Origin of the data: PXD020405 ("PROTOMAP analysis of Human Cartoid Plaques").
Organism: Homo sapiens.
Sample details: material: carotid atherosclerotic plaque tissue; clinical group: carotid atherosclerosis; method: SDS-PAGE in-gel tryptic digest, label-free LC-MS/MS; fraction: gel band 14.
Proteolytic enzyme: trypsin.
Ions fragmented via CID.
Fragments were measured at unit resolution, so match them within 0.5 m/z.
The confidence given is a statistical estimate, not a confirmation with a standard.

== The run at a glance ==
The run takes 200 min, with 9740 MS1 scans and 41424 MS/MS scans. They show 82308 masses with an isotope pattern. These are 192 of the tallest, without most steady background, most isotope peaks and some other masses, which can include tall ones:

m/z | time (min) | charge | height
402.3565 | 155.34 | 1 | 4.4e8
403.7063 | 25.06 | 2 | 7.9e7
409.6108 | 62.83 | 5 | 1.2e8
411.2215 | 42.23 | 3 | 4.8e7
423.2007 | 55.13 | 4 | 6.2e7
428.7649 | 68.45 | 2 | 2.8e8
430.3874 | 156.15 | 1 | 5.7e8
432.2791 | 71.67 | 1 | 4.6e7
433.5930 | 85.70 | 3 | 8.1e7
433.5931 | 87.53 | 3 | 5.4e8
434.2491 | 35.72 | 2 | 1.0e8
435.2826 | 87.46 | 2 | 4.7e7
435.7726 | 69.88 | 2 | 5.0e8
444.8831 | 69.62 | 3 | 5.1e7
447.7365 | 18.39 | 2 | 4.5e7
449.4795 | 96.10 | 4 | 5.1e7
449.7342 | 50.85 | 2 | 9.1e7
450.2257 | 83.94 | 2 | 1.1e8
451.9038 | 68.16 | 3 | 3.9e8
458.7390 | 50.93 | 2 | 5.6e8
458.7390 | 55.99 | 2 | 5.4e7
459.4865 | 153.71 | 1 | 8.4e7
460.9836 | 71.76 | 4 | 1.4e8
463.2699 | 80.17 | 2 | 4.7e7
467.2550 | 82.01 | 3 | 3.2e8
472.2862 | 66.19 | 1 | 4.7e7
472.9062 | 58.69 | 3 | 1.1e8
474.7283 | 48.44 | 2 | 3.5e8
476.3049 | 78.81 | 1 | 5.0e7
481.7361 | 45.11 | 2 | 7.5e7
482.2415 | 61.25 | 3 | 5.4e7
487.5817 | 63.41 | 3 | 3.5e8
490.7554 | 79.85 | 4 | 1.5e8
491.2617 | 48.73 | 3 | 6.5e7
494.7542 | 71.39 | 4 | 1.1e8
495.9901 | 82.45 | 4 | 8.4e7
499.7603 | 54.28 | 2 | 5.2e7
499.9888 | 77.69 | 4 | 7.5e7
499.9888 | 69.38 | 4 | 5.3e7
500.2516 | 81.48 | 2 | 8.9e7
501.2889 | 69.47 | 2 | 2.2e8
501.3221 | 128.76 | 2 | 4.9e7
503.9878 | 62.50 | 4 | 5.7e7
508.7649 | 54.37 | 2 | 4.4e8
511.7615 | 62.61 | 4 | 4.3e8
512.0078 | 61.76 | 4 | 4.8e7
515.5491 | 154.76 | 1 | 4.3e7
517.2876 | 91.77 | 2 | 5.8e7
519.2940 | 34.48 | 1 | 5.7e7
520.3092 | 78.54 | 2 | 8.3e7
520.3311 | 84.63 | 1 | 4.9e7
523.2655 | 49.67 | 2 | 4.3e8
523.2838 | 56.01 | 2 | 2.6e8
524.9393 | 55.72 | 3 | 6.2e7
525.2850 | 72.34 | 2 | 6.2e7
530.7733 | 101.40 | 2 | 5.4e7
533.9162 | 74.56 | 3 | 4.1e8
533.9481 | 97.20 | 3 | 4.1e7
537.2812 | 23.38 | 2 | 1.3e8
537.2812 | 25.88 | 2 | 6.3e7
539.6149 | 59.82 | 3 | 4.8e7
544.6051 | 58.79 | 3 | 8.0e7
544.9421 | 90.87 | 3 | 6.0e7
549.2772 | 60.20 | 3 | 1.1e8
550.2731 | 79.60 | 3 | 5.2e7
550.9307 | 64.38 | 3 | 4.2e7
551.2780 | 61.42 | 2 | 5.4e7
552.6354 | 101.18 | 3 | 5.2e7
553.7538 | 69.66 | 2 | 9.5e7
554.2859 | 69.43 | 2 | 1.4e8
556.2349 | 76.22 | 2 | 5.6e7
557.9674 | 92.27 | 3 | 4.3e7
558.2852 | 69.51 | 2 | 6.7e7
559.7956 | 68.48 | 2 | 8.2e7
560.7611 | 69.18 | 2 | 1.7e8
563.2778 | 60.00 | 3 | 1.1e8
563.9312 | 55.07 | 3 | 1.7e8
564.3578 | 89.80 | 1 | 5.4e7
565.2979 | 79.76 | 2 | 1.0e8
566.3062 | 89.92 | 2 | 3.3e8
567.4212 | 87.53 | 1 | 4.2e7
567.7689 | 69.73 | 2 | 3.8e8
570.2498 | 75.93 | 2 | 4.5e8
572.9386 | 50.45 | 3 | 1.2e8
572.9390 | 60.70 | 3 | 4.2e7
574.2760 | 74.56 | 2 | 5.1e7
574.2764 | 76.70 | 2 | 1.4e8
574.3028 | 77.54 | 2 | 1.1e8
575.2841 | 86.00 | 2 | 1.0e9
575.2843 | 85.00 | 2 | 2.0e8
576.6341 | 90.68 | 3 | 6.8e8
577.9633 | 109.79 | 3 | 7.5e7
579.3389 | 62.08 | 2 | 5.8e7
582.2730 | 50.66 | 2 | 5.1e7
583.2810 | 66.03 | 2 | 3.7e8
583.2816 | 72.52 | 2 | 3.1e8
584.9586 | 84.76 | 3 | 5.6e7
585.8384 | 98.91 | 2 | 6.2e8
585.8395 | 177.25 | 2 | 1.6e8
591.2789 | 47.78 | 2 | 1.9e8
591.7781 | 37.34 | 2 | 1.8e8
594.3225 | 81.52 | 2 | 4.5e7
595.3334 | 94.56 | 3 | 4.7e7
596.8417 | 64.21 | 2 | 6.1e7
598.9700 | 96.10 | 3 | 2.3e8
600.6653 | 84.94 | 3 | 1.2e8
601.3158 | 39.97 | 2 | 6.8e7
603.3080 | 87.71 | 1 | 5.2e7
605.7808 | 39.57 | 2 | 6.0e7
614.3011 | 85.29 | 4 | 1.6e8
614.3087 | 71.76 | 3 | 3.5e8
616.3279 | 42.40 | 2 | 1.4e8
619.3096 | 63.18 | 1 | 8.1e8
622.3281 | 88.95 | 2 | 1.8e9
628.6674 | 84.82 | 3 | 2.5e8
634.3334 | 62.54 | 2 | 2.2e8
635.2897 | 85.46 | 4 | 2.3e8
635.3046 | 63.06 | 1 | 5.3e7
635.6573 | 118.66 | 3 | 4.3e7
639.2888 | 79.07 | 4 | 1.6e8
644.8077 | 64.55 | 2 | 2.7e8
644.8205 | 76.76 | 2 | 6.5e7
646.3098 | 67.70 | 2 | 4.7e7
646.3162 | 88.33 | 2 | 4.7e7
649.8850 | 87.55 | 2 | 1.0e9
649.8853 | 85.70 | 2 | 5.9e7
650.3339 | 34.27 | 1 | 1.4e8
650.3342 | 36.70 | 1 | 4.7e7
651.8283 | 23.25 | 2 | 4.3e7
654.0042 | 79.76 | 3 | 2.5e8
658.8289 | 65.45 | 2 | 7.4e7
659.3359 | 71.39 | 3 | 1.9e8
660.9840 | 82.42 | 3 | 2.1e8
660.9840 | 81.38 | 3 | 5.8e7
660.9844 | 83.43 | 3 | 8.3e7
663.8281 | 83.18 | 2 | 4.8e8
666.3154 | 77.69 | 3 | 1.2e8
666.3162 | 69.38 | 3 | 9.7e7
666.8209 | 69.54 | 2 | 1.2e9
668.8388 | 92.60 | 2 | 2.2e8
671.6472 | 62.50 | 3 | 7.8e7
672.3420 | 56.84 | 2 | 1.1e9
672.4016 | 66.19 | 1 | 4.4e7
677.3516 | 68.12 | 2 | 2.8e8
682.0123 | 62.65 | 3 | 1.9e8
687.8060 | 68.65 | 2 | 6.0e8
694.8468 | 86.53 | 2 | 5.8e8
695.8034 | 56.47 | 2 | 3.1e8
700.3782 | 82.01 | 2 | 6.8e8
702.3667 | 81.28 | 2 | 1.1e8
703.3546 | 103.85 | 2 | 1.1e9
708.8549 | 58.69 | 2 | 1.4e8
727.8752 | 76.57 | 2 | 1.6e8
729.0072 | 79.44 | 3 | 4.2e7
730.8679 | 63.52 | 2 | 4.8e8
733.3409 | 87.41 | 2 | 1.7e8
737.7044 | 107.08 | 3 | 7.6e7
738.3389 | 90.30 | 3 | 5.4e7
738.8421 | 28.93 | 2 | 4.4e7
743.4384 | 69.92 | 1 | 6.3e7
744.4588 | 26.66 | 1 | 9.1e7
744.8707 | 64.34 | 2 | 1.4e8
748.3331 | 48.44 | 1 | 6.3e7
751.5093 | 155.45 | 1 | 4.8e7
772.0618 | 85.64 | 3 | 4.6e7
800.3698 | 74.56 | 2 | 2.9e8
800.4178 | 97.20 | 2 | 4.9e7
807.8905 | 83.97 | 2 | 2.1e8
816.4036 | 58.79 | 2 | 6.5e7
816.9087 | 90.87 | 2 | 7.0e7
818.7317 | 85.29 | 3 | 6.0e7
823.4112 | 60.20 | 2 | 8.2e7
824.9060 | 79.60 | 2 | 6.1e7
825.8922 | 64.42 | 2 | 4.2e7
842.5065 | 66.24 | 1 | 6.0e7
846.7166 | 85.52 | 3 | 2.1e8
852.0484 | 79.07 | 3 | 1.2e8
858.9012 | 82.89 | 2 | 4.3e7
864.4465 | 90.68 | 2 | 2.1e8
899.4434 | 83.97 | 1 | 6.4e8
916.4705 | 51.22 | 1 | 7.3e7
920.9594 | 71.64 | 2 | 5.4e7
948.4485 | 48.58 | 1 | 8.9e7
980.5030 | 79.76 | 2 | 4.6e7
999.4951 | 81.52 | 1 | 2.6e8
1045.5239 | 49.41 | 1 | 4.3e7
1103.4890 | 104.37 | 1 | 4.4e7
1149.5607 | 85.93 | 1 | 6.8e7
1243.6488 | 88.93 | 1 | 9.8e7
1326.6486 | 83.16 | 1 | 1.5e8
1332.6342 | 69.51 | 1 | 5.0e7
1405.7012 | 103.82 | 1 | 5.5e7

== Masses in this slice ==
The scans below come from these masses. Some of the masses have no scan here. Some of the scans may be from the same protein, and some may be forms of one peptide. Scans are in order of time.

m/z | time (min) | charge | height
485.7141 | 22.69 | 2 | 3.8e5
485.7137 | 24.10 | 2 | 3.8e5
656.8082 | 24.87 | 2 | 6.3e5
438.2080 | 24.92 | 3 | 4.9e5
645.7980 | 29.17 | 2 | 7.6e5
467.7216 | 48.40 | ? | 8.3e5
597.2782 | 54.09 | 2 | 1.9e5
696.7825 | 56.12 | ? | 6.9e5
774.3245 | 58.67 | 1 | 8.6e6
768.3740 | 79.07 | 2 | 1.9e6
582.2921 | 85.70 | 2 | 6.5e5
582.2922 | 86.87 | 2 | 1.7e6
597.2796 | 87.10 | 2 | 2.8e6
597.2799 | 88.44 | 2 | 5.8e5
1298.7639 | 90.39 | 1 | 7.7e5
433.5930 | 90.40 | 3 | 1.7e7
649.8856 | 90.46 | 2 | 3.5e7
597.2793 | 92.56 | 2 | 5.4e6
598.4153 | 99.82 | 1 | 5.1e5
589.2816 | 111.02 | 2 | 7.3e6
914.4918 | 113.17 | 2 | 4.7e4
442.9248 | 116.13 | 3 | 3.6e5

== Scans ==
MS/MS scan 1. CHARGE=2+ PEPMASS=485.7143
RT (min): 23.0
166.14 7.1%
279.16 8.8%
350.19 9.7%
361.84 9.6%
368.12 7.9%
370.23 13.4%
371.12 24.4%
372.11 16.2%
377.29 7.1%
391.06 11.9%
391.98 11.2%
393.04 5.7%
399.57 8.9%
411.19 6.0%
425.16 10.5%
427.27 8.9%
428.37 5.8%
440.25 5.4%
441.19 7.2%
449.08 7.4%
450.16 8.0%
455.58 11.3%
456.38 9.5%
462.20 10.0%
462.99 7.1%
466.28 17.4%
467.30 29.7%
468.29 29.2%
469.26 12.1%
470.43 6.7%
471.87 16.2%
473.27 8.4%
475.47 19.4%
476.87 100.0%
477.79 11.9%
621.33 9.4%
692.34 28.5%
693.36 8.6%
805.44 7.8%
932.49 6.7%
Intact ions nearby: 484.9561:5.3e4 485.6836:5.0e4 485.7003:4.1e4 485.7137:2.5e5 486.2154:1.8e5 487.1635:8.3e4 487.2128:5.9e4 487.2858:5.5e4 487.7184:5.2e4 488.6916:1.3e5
Marked peaks: y3 +SDR 377.29, y5 +ED 621.33, y6 +A 692.34, y7 +I 805.44, b1 +(fo)-H 166.14, b2 +I 279.16, b3 +A 350.19, p-H2O++ 476.87, y6 13C 693.36
Plausible peptides:
1. (fo)-HIAEDSDR [0.85]

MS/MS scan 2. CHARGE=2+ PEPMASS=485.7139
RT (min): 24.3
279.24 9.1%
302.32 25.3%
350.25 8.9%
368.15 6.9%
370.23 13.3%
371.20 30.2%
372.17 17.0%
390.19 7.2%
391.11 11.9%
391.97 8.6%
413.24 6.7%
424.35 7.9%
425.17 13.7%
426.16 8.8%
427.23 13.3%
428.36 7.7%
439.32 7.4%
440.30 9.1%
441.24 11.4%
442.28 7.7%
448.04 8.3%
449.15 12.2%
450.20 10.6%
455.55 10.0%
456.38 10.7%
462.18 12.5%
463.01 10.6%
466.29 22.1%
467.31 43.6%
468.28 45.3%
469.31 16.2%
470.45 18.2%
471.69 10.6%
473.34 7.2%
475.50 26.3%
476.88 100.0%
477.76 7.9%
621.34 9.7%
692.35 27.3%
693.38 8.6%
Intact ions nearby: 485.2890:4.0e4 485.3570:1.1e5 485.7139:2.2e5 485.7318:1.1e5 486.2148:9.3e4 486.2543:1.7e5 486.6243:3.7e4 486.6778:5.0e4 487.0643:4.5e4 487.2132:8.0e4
Marked peaks: nothing assigned
Plausible peptides: no reliable match

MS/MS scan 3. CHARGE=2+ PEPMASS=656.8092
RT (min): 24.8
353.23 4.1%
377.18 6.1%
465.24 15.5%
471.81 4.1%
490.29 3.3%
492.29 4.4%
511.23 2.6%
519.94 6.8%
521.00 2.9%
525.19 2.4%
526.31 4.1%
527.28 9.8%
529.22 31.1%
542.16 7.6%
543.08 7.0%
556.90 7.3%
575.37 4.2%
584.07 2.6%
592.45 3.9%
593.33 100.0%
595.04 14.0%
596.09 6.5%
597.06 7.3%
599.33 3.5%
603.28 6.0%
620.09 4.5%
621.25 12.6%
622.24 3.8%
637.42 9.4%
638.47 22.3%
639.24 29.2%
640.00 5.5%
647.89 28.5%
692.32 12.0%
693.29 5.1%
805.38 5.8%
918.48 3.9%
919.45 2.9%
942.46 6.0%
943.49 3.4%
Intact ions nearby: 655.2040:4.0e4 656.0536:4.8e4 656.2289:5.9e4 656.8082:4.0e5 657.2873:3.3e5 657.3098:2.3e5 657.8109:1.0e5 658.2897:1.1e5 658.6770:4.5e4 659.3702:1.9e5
Compared with scan 1, the neutral mass is about 342.19 Da heavier. Shared peaks include that scan's y3, y5, y6 and y7.
Marked peaks: y3 +SDR 377.18, y4 +D 492.29, y5 +E 621.25, y6 +A 692.32, y7 +I 805.38, y8 +H 942.46, y8++ 471.81, y9++ +K(ac) 556.90, b3-H2O 353.23, b4-H2O 490.29, b8-H2O 918.48, a5 593.33, p-H2O++ 647.89, y5 13C 622.24, y6 13C 693.29, y8 13C 943.49
Plausible peptides:
1. EAK(ac)HIAEDSDR [0.90]

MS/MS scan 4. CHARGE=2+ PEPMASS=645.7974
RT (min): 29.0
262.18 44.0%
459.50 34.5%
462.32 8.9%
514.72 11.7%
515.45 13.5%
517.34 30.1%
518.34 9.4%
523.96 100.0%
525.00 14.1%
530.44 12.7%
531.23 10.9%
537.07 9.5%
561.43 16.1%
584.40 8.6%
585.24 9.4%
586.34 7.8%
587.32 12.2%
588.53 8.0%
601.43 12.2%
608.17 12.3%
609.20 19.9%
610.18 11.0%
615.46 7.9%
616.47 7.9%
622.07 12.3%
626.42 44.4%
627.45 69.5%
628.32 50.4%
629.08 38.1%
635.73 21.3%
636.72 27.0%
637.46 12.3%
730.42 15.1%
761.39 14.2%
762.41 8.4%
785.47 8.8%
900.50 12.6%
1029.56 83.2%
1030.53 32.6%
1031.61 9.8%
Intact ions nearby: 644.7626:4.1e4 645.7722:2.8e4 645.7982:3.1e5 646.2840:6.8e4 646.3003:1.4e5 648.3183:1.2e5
Marked peaks: y2 +SR 262.18, y4 +AE 462.32, y5 +V 561.43, y7 +AE 761.39, y8++ +R 459.50, y9++ +E 523.96, b4 530.44, b5 +A 601.43, b6 +E 730.42, b8 +VA 900.50, b9 +E 1029.56, b5-NH3 584.40, p-H2O++ 636.72, y7 13C 762.41, b9 13C 1030.53
Plausible peptides:
1. (fo)-SEERAEVAESR [0.65]
2. S(fo)EERAEVAESR [0.25]
These differ only in where the modification sits.

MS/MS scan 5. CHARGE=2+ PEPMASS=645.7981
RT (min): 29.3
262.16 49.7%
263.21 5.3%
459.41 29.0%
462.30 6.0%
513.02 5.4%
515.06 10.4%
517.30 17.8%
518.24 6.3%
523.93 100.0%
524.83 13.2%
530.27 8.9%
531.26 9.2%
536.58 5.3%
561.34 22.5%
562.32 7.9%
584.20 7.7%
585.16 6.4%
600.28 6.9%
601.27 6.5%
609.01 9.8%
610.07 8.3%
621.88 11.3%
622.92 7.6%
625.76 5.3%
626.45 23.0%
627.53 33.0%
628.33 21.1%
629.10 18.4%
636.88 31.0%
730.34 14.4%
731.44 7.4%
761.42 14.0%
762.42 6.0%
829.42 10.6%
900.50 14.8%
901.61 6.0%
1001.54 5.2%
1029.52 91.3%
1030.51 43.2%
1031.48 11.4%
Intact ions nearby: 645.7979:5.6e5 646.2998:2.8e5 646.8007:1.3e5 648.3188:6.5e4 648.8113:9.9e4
Marked peaks: y2 +SR 262.16, y4 +AE 462.30, y5 +V 561.34, y7 +AE 761.42, y8++ +R 459.41, y9++ +E 523.93, b4 530.27, b5 +A 601.27, b6 +E 730.34, b7 +V 829.42, b9 +AE 1029.52, b5-NH3 584.20, a9 1001.54, b8 or y8-NH3 900.50, p-H2O++ 636.88, y5 13C 562.32, b6 13C 731.44, y7 13C 762.42, b9 13C 1030.51
Plausible peptides:
1. (fo)-SEERAEVAESR [0.75]
2. S(fo)EERAEVAESR [0.15]
These differ only in where the modification sits.

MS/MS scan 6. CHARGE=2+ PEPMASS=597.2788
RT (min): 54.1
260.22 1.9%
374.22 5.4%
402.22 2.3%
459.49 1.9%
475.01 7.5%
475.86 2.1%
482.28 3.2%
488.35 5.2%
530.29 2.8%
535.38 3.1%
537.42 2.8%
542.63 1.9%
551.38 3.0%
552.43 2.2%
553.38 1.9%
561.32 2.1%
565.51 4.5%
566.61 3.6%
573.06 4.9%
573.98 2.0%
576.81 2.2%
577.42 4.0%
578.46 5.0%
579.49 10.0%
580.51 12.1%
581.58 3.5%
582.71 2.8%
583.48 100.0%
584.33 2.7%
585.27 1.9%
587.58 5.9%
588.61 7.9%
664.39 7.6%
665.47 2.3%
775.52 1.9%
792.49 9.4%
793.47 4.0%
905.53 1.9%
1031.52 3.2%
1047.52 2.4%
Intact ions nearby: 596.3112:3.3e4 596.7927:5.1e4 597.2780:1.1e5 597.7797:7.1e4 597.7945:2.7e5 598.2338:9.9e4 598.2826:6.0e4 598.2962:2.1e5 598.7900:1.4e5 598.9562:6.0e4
Marked peaks: y2 +LK 260.22, y4 +M(ox)Q 535.38, y5 +E 664.39, y6 +Q 792.49, b3 +(fo)-MEL 402.22, b4 +Q 530.29, b8 1047.52, a3 374.22, y5 13C 665.47, y6 13C 793.47
Plausible peptides:
1. (fo)-MELQEM(ox)QLK [0.20]
2. (fo)-MEIQEM(ox)QLK [0.20]
These differ only by I and L, which have the same mass.

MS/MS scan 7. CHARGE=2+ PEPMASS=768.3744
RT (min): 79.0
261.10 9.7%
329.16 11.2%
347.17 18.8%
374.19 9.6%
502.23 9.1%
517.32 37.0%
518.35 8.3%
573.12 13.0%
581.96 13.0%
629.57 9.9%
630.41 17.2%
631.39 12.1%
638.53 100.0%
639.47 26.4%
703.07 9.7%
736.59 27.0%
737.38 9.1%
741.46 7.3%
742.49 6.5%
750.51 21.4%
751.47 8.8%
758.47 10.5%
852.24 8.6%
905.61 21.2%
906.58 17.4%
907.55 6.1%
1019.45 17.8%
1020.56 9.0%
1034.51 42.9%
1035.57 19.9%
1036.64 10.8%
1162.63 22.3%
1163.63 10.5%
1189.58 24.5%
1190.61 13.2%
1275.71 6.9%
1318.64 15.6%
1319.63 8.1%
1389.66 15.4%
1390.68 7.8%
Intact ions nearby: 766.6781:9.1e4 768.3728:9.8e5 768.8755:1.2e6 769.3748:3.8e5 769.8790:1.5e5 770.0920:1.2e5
Marked peaks: y3 +EAK 347.17, y4 +K(ac) 517.32, y5 +L 630.41, y6 +Q 758.47, y7 +M(ox) 905.61, y8 +E 1034.51, y9 +Q 1162.63, y9++ 581.96, y10 +L 1275.71, y10++ 638.53, y11++ +E 703.07, b2 +ME 261.10, b3 +L 374.19, b4 +Q 502.23, b8 1019.45, b9 +K(ac) 1189.58, b10 +E 1318.64, b11 +A 1389.66, y3-H2O 329.16, y6-NH3 741.46, y10-H2O++ 629.57, y4 13C 518.35, b8 13C 1020.56, y8 13C 1035.57, y9 13C 1163.63, b9 13C 1190.61, b10 13C 1319.63, b11 13C 1390.68
Plausible peptides:
1. MELQEM(ox)QLK(ac)EAK [0.45]
2. MEIQEM(ox)QLK(ac)EAK [0.45]
These differ only by I and L, which have the same mass.

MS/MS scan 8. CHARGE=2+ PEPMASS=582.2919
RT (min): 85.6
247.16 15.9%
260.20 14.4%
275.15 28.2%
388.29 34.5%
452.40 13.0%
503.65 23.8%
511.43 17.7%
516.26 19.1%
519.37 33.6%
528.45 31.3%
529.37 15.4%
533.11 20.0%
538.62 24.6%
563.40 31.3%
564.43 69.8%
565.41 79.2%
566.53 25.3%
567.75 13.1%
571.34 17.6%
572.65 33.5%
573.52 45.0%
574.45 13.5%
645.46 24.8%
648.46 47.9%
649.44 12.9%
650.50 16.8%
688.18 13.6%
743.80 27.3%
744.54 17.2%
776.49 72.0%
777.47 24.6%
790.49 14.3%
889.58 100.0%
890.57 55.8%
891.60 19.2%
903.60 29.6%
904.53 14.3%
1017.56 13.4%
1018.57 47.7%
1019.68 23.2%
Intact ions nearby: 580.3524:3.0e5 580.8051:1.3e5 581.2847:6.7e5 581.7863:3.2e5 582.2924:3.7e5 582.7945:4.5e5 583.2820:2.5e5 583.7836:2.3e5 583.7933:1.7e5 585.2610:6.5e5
Marked peaks: y4 519.37, y5 +E 648.46, y6 +Q 776.49, y7 +L 889.58, b2 +ME(me) 275.15, b4 +LQ 516.26, b5 +E 645.46, b8 +MQL 1017.56, a2 247.16, y2 or y4++ 260.20, y3 or b3 388.29, p-H2O++ 573.52, y5 13C 649.44, y6 13C 777.47, y7 13C 890.57
Plausible peptides:
1. ME(me)LQEMQLK [0.45]
2. ME(me)IQEMQLK [0.45]
These differ only by I and L, which have the same mass.

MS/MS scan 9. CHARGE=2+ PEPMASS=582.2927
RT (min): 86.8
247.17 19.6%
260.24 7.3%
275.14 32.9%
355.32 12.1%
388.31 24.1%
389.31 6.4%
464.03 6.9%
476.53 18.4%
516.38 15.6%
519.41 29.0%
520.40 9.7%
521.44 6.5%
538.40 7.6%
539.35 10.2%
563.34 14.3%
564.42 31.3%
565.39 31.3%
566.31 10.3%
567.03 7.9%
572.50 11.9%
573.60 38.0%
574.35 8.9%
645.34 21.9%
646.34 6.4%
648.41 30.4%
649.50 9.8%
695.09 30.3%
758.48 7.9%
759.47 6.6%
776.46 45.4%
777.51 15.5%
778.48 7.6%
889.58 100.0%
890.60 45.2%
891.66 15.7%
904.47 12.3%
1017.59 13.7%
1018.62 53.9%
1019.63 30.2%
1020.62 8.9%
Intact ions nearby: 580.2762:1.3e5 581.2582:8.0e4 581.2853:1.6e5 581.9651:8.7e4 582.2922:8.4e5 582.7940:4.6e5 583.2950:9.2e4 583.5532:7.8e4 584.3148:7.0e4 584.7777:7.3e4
Marked peaks: y2 +LK 260.24, y4 +MQ 519.41, y5 +E 648.41, y6 +Q 776.46, y7 +L 889.58, b2 +ME(me) 275.14, b4 +LQ 516.38, b5 +E 645.34, b7 +MQ 904.47, b8 +L 1017.59, a2 247.17, b3 or y3 388.31, p-H2O++ 573.60, y4 13C 520.40, b5 13C 646.34, y5 13C 649.50, y6 13C 777.51, y7 13C 890.60
Plausible peptides:
1. ME(me)LQEMQLK [0.45]
2. ME(me)IQEMQLK [0.45]
These differ only by I and L, which have the same mass.

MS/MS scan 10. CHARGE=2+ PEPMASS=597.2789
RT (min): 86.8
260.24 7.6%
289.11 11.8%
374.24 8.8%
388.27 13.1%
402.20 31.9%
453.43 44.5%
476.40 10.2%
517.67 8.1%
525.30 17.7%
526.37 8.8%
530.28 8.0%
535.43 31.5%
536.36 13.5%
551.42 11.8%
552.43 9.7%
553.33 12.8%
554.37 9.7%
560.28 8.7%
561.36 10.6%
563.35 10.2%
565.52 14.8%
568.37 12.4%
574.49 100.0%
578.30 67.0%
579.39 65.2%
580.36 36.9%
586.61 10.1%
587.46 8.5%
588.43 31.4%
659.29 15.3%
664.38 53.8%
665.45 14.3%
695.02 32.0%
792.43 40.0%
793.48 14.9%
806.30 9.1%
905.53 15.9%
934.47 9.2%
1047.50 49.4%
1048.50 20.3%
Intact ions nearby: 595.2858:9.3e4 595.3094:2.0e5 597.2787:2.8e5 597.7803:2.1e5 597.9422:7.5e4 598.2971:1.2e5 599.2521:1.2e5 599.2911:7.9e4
Marked peaks: y2 +LK 260.24, y3 +Q 388.27, y4 +M(ox) 535.43, y5 +E 664.38, y6 +Q 792.43, y7 +L 905.53, y7++ 453.43, b2 +(fo)-ME 289.11, b3 +L 402.20, b4 +Q 530.28, b5 +E 659.29, b6 +M(ox) 806.30, b7 +Q 934.47, b8 +L 1047.50, a3 374.24, p-H2O++ 588.43, y4 13C 536.36, y5 13C 665.45, y6 13C 793.48, b8 13C 1048.50
Plausible peptides:
1. (fo)-MELQEM(ox)QLK [0.45]
2. (fo)-MEIQEM(ox)QLK [0.45]
These differ only by I and L, which have the same mass.

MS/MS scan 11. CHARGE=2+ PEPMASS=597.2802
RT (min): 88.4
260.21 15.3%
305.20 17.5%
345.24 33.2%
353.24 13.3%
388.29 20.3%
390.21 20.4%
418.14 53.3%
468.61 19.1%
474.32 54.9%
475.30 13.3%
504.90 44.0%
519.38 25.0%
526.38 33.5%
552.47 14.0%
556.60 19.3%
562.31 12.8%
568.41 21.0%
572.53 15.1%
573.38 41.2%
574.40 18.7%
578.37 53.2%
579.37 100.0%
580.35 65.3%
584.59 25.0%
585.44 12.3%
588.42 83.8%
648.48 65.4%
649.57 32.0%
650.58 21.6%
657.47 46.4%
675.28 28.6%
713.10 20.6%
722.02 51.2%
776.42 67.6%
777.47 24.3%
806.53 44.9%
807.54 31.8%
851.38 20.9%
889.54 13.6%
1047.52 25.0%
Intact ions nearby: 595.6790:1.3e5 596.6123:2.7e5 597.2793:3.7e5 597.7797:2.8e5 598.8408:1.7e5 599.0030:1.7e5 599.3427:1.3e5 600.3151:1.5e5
Marked peaks: y3 +QLK 388.29, y4 +M 519.38, y5 +E 648.48, y6 +Q 776.42, y7 +L 889.54, b2 +(fo)-M(ox)E 305.20, b3 +L 418.14, b5 +QE 675.28, b8 +MQL 1047.52, a3 390.21, y2 or y4++ 260.21, p-H2O++ 588.42, y5 13C 649.57, y6 13C 777.47
Plausible peptides:
1. (fo)-M(ox)ELQEMQLK [0.45]
2. (fo)-M(ox)EIQEMQLK [0.45]
These differ only by I and L, which have the same mass.

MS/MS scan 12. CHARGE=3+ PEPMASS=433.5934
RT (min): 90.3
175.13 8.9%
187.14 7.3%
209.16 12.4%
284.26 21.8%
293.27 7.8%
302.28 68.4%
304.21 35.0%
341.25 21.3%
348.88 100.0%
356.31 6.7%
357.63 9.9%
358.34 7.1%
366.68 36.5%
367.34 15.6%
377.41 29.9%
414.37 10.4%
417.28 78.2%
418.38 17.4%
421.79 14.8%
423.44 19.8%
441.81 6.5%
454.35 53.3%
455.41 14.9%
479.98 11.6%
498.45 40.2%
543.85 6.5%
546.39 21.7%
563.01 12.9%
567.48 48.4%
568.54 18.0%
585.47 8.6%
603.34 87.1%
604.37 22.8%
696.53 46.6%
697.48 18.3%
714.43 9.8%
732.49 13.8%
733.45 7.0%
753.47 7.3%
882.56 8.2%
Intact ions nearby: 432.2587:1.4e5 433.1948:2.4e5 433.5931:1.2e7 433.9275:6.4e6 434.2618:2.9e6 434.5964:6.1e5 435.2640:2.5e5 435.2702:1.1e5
Marked peaks: y1 +R 175.13, y2 +E 304.21, y3 +L 417.28, y3++ 209.16, y4 +E 546.39, y5 +G 603.34, y5++ 302.28, y6 +E 732.49, y6++ 366.68, y7++ +L 423.44, y8++ +I 479.98, b3 +KLV 341.25, b4 +I 454.35, b5 +L 567.48, b5++ 284.26, b6 +E 696.53, b6++ 348.88, b7 +G 753.47, b7++ 377.41, b8 +E 882.56, b8++ 441.81, b9++ +L 498.45, b10++ +E 563.01, y5-H2O++ 293.27, y6-H2O 714.43, y7-H2O++ 414.37, y3 13C 418.38, b4 13C 455.41, b5 13C 568.54, y5 13C 604.37, b6 13C 697.48, y6 13C 733.45
Plausible peptides:
1. KLVILEGELER [0.99]

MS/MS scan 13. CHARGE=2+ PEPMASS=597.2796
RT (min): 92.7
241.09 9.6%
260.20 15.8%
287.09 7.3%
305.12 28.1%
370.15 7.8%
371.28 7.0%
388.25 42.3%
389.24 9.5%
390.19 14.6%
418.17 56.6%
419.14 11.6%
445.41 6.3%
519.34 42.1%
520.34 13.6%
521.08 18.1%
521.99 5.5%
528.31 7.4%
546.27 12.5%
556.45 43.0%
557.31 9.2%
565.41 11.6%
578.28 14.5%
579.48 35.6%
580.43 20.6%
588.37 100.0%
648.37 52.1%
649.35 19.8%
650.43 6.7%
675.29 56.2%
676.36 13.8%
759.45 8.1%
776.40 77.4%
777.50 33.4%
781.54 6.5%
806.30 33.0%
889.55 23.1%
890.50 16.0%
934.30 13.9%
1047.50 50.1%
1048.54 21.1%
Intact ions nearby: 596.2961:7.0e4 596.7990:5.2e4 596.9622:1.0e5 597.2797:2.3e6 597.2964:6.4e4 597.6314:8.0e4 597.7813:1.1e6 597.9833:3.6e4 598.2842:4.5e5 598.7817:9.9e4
Marked peaks: y2 +LK 260.20, y3 +Q 388.25, y4 +M 519.34, y5 +E 648.37, y6 +Q 776.40, y7 +L 889.55, y7++ 445.41, b2 +(fo)-M(ox)E 305.12, b3 +L 418.17, b4 +Q 546.27, b5 +E 675.29, b6 +M 806.30, b7 +Q 934.30, b8 +L 1047.50, y3-H2O 370.15, y6-NH3 759.45, b2-H2O 287.09, b4-H2O 528.31, a3 390.19, p-H2O++ 588.37, y3 13C 389.24, b3 13C 419.14, y4 13C 520.34, y5 13C 649.35, b5 13C 676.36, y6 13C 777.50, y7 13C 890.50, b8 13C 1048.54
Plausible peptides:
1. (fo)-M(ox)ELQEMQLK [0.45]
2. (fo)-M(ox)EIQEMQLK [0.45]
These differ only by I and L, which have the same mass.

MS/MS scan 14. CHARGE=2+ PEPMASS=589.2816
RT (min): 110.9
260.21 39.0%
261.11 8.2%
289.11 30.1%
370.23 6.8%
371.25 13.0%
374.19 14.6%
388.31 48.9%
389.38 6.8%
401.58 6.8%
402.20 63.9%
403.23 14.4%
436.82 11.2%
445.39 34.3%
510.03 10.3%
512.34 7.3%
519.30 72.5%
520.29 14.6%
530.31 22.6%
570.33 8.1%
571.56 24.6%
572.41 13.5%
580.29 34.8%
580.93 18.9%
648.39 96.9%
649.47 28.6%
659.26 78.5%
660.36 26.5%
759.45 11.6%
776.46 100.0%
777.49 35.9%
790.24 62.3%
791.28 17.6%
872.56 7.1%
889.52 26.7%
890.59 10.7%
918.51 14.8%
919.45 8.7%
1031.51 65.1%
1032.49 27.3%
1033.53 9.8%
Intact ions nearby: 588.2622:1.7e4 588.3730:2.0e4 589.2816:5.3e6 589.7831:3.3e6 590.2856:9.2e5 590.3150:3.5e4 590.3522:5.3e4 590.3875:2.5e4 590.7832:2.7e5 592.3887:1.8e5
Marked peaks: y2 +LK 260.21, y3 +Q 388.31, y4 +M 519.30, y5 +E 648.39, y6 +Q 776.46, y7 +L 889.52, y7++ 445.39, y8++ +E 510.03, b2 +(fo)-ME 289.11, b3 +L 402.20, b4 +Q 530.31, b5 +E 659.26, b6 +M 790.24, b7 +Q 918.51, b8 +L 1031.51, y3-H2O 370.23, y3-NH3 371.25, y6-NH3 759.45, y7-NH3 872.56, b4-H2O 512.34, a3 374.19, p-H2O++ 580.29, y3 13C 389.38, b3 13C 403.23, y4 13C 520.29, y5 13C 649.47, b5 13C 660.36, y6 13C 777.49, b6 13C 791.28, y7 13C 890.59, b7 13C 919.45, b8 13C 1032.49
Plausible peptides:
1. (fo)-MELQEMQLK [0.45]
2. (fo)-MEIQEMQLK [0.45]
These differ only by I and L, which have the same mass.

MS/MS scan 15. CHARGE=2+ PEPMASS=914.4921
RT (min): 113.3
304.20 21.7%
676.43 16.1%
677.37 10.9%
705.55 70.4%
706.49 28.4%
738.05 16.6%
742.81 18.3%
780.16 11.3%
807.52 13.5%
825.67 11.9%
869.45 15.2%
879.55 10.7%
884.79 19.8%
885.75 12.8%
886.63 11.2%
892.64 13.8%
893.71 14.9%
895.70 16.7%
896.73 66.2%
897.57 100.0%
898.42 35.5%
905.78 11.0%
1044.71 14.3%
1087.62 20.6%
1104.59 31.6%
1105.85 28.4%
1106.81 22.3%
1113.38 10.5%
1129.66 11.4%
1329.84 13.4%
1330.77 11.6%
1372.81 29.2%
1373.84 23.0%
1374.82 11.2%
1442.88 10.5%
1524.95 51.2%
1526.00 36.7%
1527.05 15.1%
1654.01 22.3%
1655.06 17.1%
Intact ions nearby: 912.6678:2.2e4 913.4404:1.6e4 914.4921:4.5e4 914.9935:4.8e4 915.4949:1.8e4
Marked peaks: y2 +ER 304.20, y5 +RSE 676.43, y9 1104.59, y13++ 780.16, b13 1524.95, y9-NH3 1087.62, y12-NH3 1442.88, b8-H2O 892.64, b14 or y14-H2O 1654.01, p-H2O++ 905.78, b13 13C 1526.00
Plausible peptides:
1. (fo)-KLVILEGELERSEER [0.35]

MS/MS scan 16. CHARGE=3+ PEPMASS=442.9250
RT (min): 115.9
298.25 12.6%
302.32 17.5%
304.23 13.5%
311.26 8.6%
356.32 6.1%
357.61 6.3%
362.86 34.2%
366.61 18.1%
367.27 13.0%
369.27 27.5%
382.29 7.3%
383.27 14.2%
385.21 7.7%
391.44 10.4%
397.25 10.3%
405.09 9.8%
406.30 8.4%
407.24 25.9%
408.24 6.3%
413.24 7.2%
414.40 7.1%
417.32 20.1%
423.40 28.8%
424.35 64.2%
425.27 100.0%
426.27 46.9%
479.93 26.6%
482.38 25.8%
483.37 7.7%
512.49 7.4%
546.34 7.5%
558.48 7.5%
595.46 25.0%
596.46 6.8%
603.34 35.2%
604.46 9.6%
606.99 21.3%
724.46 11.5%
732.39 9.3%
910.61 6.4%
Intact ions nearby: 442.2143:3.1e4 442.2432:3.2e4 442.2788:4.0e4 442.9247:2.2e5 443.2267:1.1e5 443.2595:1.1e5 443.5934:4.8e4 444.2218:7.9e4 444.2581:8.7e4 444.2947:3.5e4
Marked peaks: y2 +ER 304.23, y3 +L 417.32, y4 +E 546.34, y5 +G 603.34, y5++ 302.32, y6 +E 732.39, y6++ 366.61, y7++ +L 423.40, y8++ +I 479.93, b3 +(fo)-KLV 369.27, b4 +I 482.38, b5 +L 595.46, b5++ 298.25, b6 +E 724.46, b6++ 362.86, b7++ +G 391.44, b8 +E 910.61, b9++ +L 512.49, b7-H2O++ 382.29, b4 13C 483.37, b5 13C 596.46, y5 13C 604.46
Plausible peptides:
1. (fo)-KLVILEGELER [0.35]
2. K(fo)LVILEGELER [0.35]
These differ only in where the modification sits.

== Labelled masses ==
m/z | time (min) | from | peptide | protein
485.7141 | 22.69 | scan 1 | (fo)-HIAEDSDR | TPM2 (or a close relative)
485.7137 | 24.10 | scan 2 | unknown | -
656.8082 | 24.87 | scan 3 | EAK(ac)HIAEDSDR | TPM2 (or a close relative)
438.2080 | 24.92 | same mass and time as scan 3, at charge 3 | EAK(ac)HIAEDSDR | TPM2 (or a close relative)
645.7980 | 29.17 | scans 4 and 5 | (fo)-SEERAEVAESR (site uncertain) | TPM2 (or a close relative)
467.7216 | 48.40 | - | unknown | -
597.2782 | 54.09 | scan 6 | (fo)-MELQEM(ox)QLK (only a guess) | TPM2 (or a close relative), if the peptide is right
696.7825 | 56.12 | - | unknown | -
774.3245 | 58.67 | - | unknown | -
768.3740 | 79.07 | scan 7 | MELQEM(ox)QLK(ac)EAK (I or L uncertain) | TPM2 (or a close relative)
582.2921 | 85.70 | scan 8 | ME(me)LQEMQLK (I or L uncertain) | TPM2 (or a close relative)
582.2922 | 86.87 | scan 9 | ME(me)LQEMQLK (I or L uncertain) | TPM2 (or a close relative)
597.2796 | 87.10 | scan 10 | (fo)-MELQEM(ox)QLK (I or L uncertain) | TPM2 (or a close relative)
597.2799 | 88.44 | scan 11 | (fo)-M(ox)ELQEMQLK (I or L uncertain) | TPM2 (or a close relative)
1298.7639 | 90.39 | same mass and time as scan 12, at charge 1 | KLVILEGELER | TPM2 (or a close relative)
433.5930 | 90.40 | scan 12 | KLVILEGELER | TPM2 (or a close relative)
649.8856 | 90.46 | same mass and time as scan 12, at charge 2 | KLVILEGELER | TPM2 (or a close relative)
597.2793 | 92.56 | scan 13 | (fo)-M(ox)ELQEMQLK (I or L uncertain) | TPM2 (or a close relative)
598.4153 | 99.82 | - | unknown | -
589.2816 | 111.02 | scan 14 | (fo)-MELQEMQLK (I or L uncertain) | TPM2 (or a close relative)
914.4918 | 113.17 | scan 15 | (fo)-KLVILEGELERSEER (only a guess) | TPM2 (or a close relative), if the peptide is right
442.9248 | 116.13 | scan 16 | (fo)-KLVILEGELER (only a guess) | TPM2 (or a close relative), if the peptide is right

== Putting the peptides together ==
- Scans 1, 3, 4, 5, 7, 8, 9, 10, 11, 12, 13 and 14: 6 peptides of Isoform 2 of Tropomyosin beta chain (TPM2, P07951-2). These scans cover residues 141-160 and 168-189 of its 284 residues. Each could also come from a close relative. Scans 6, 15 and 16 may belong here too.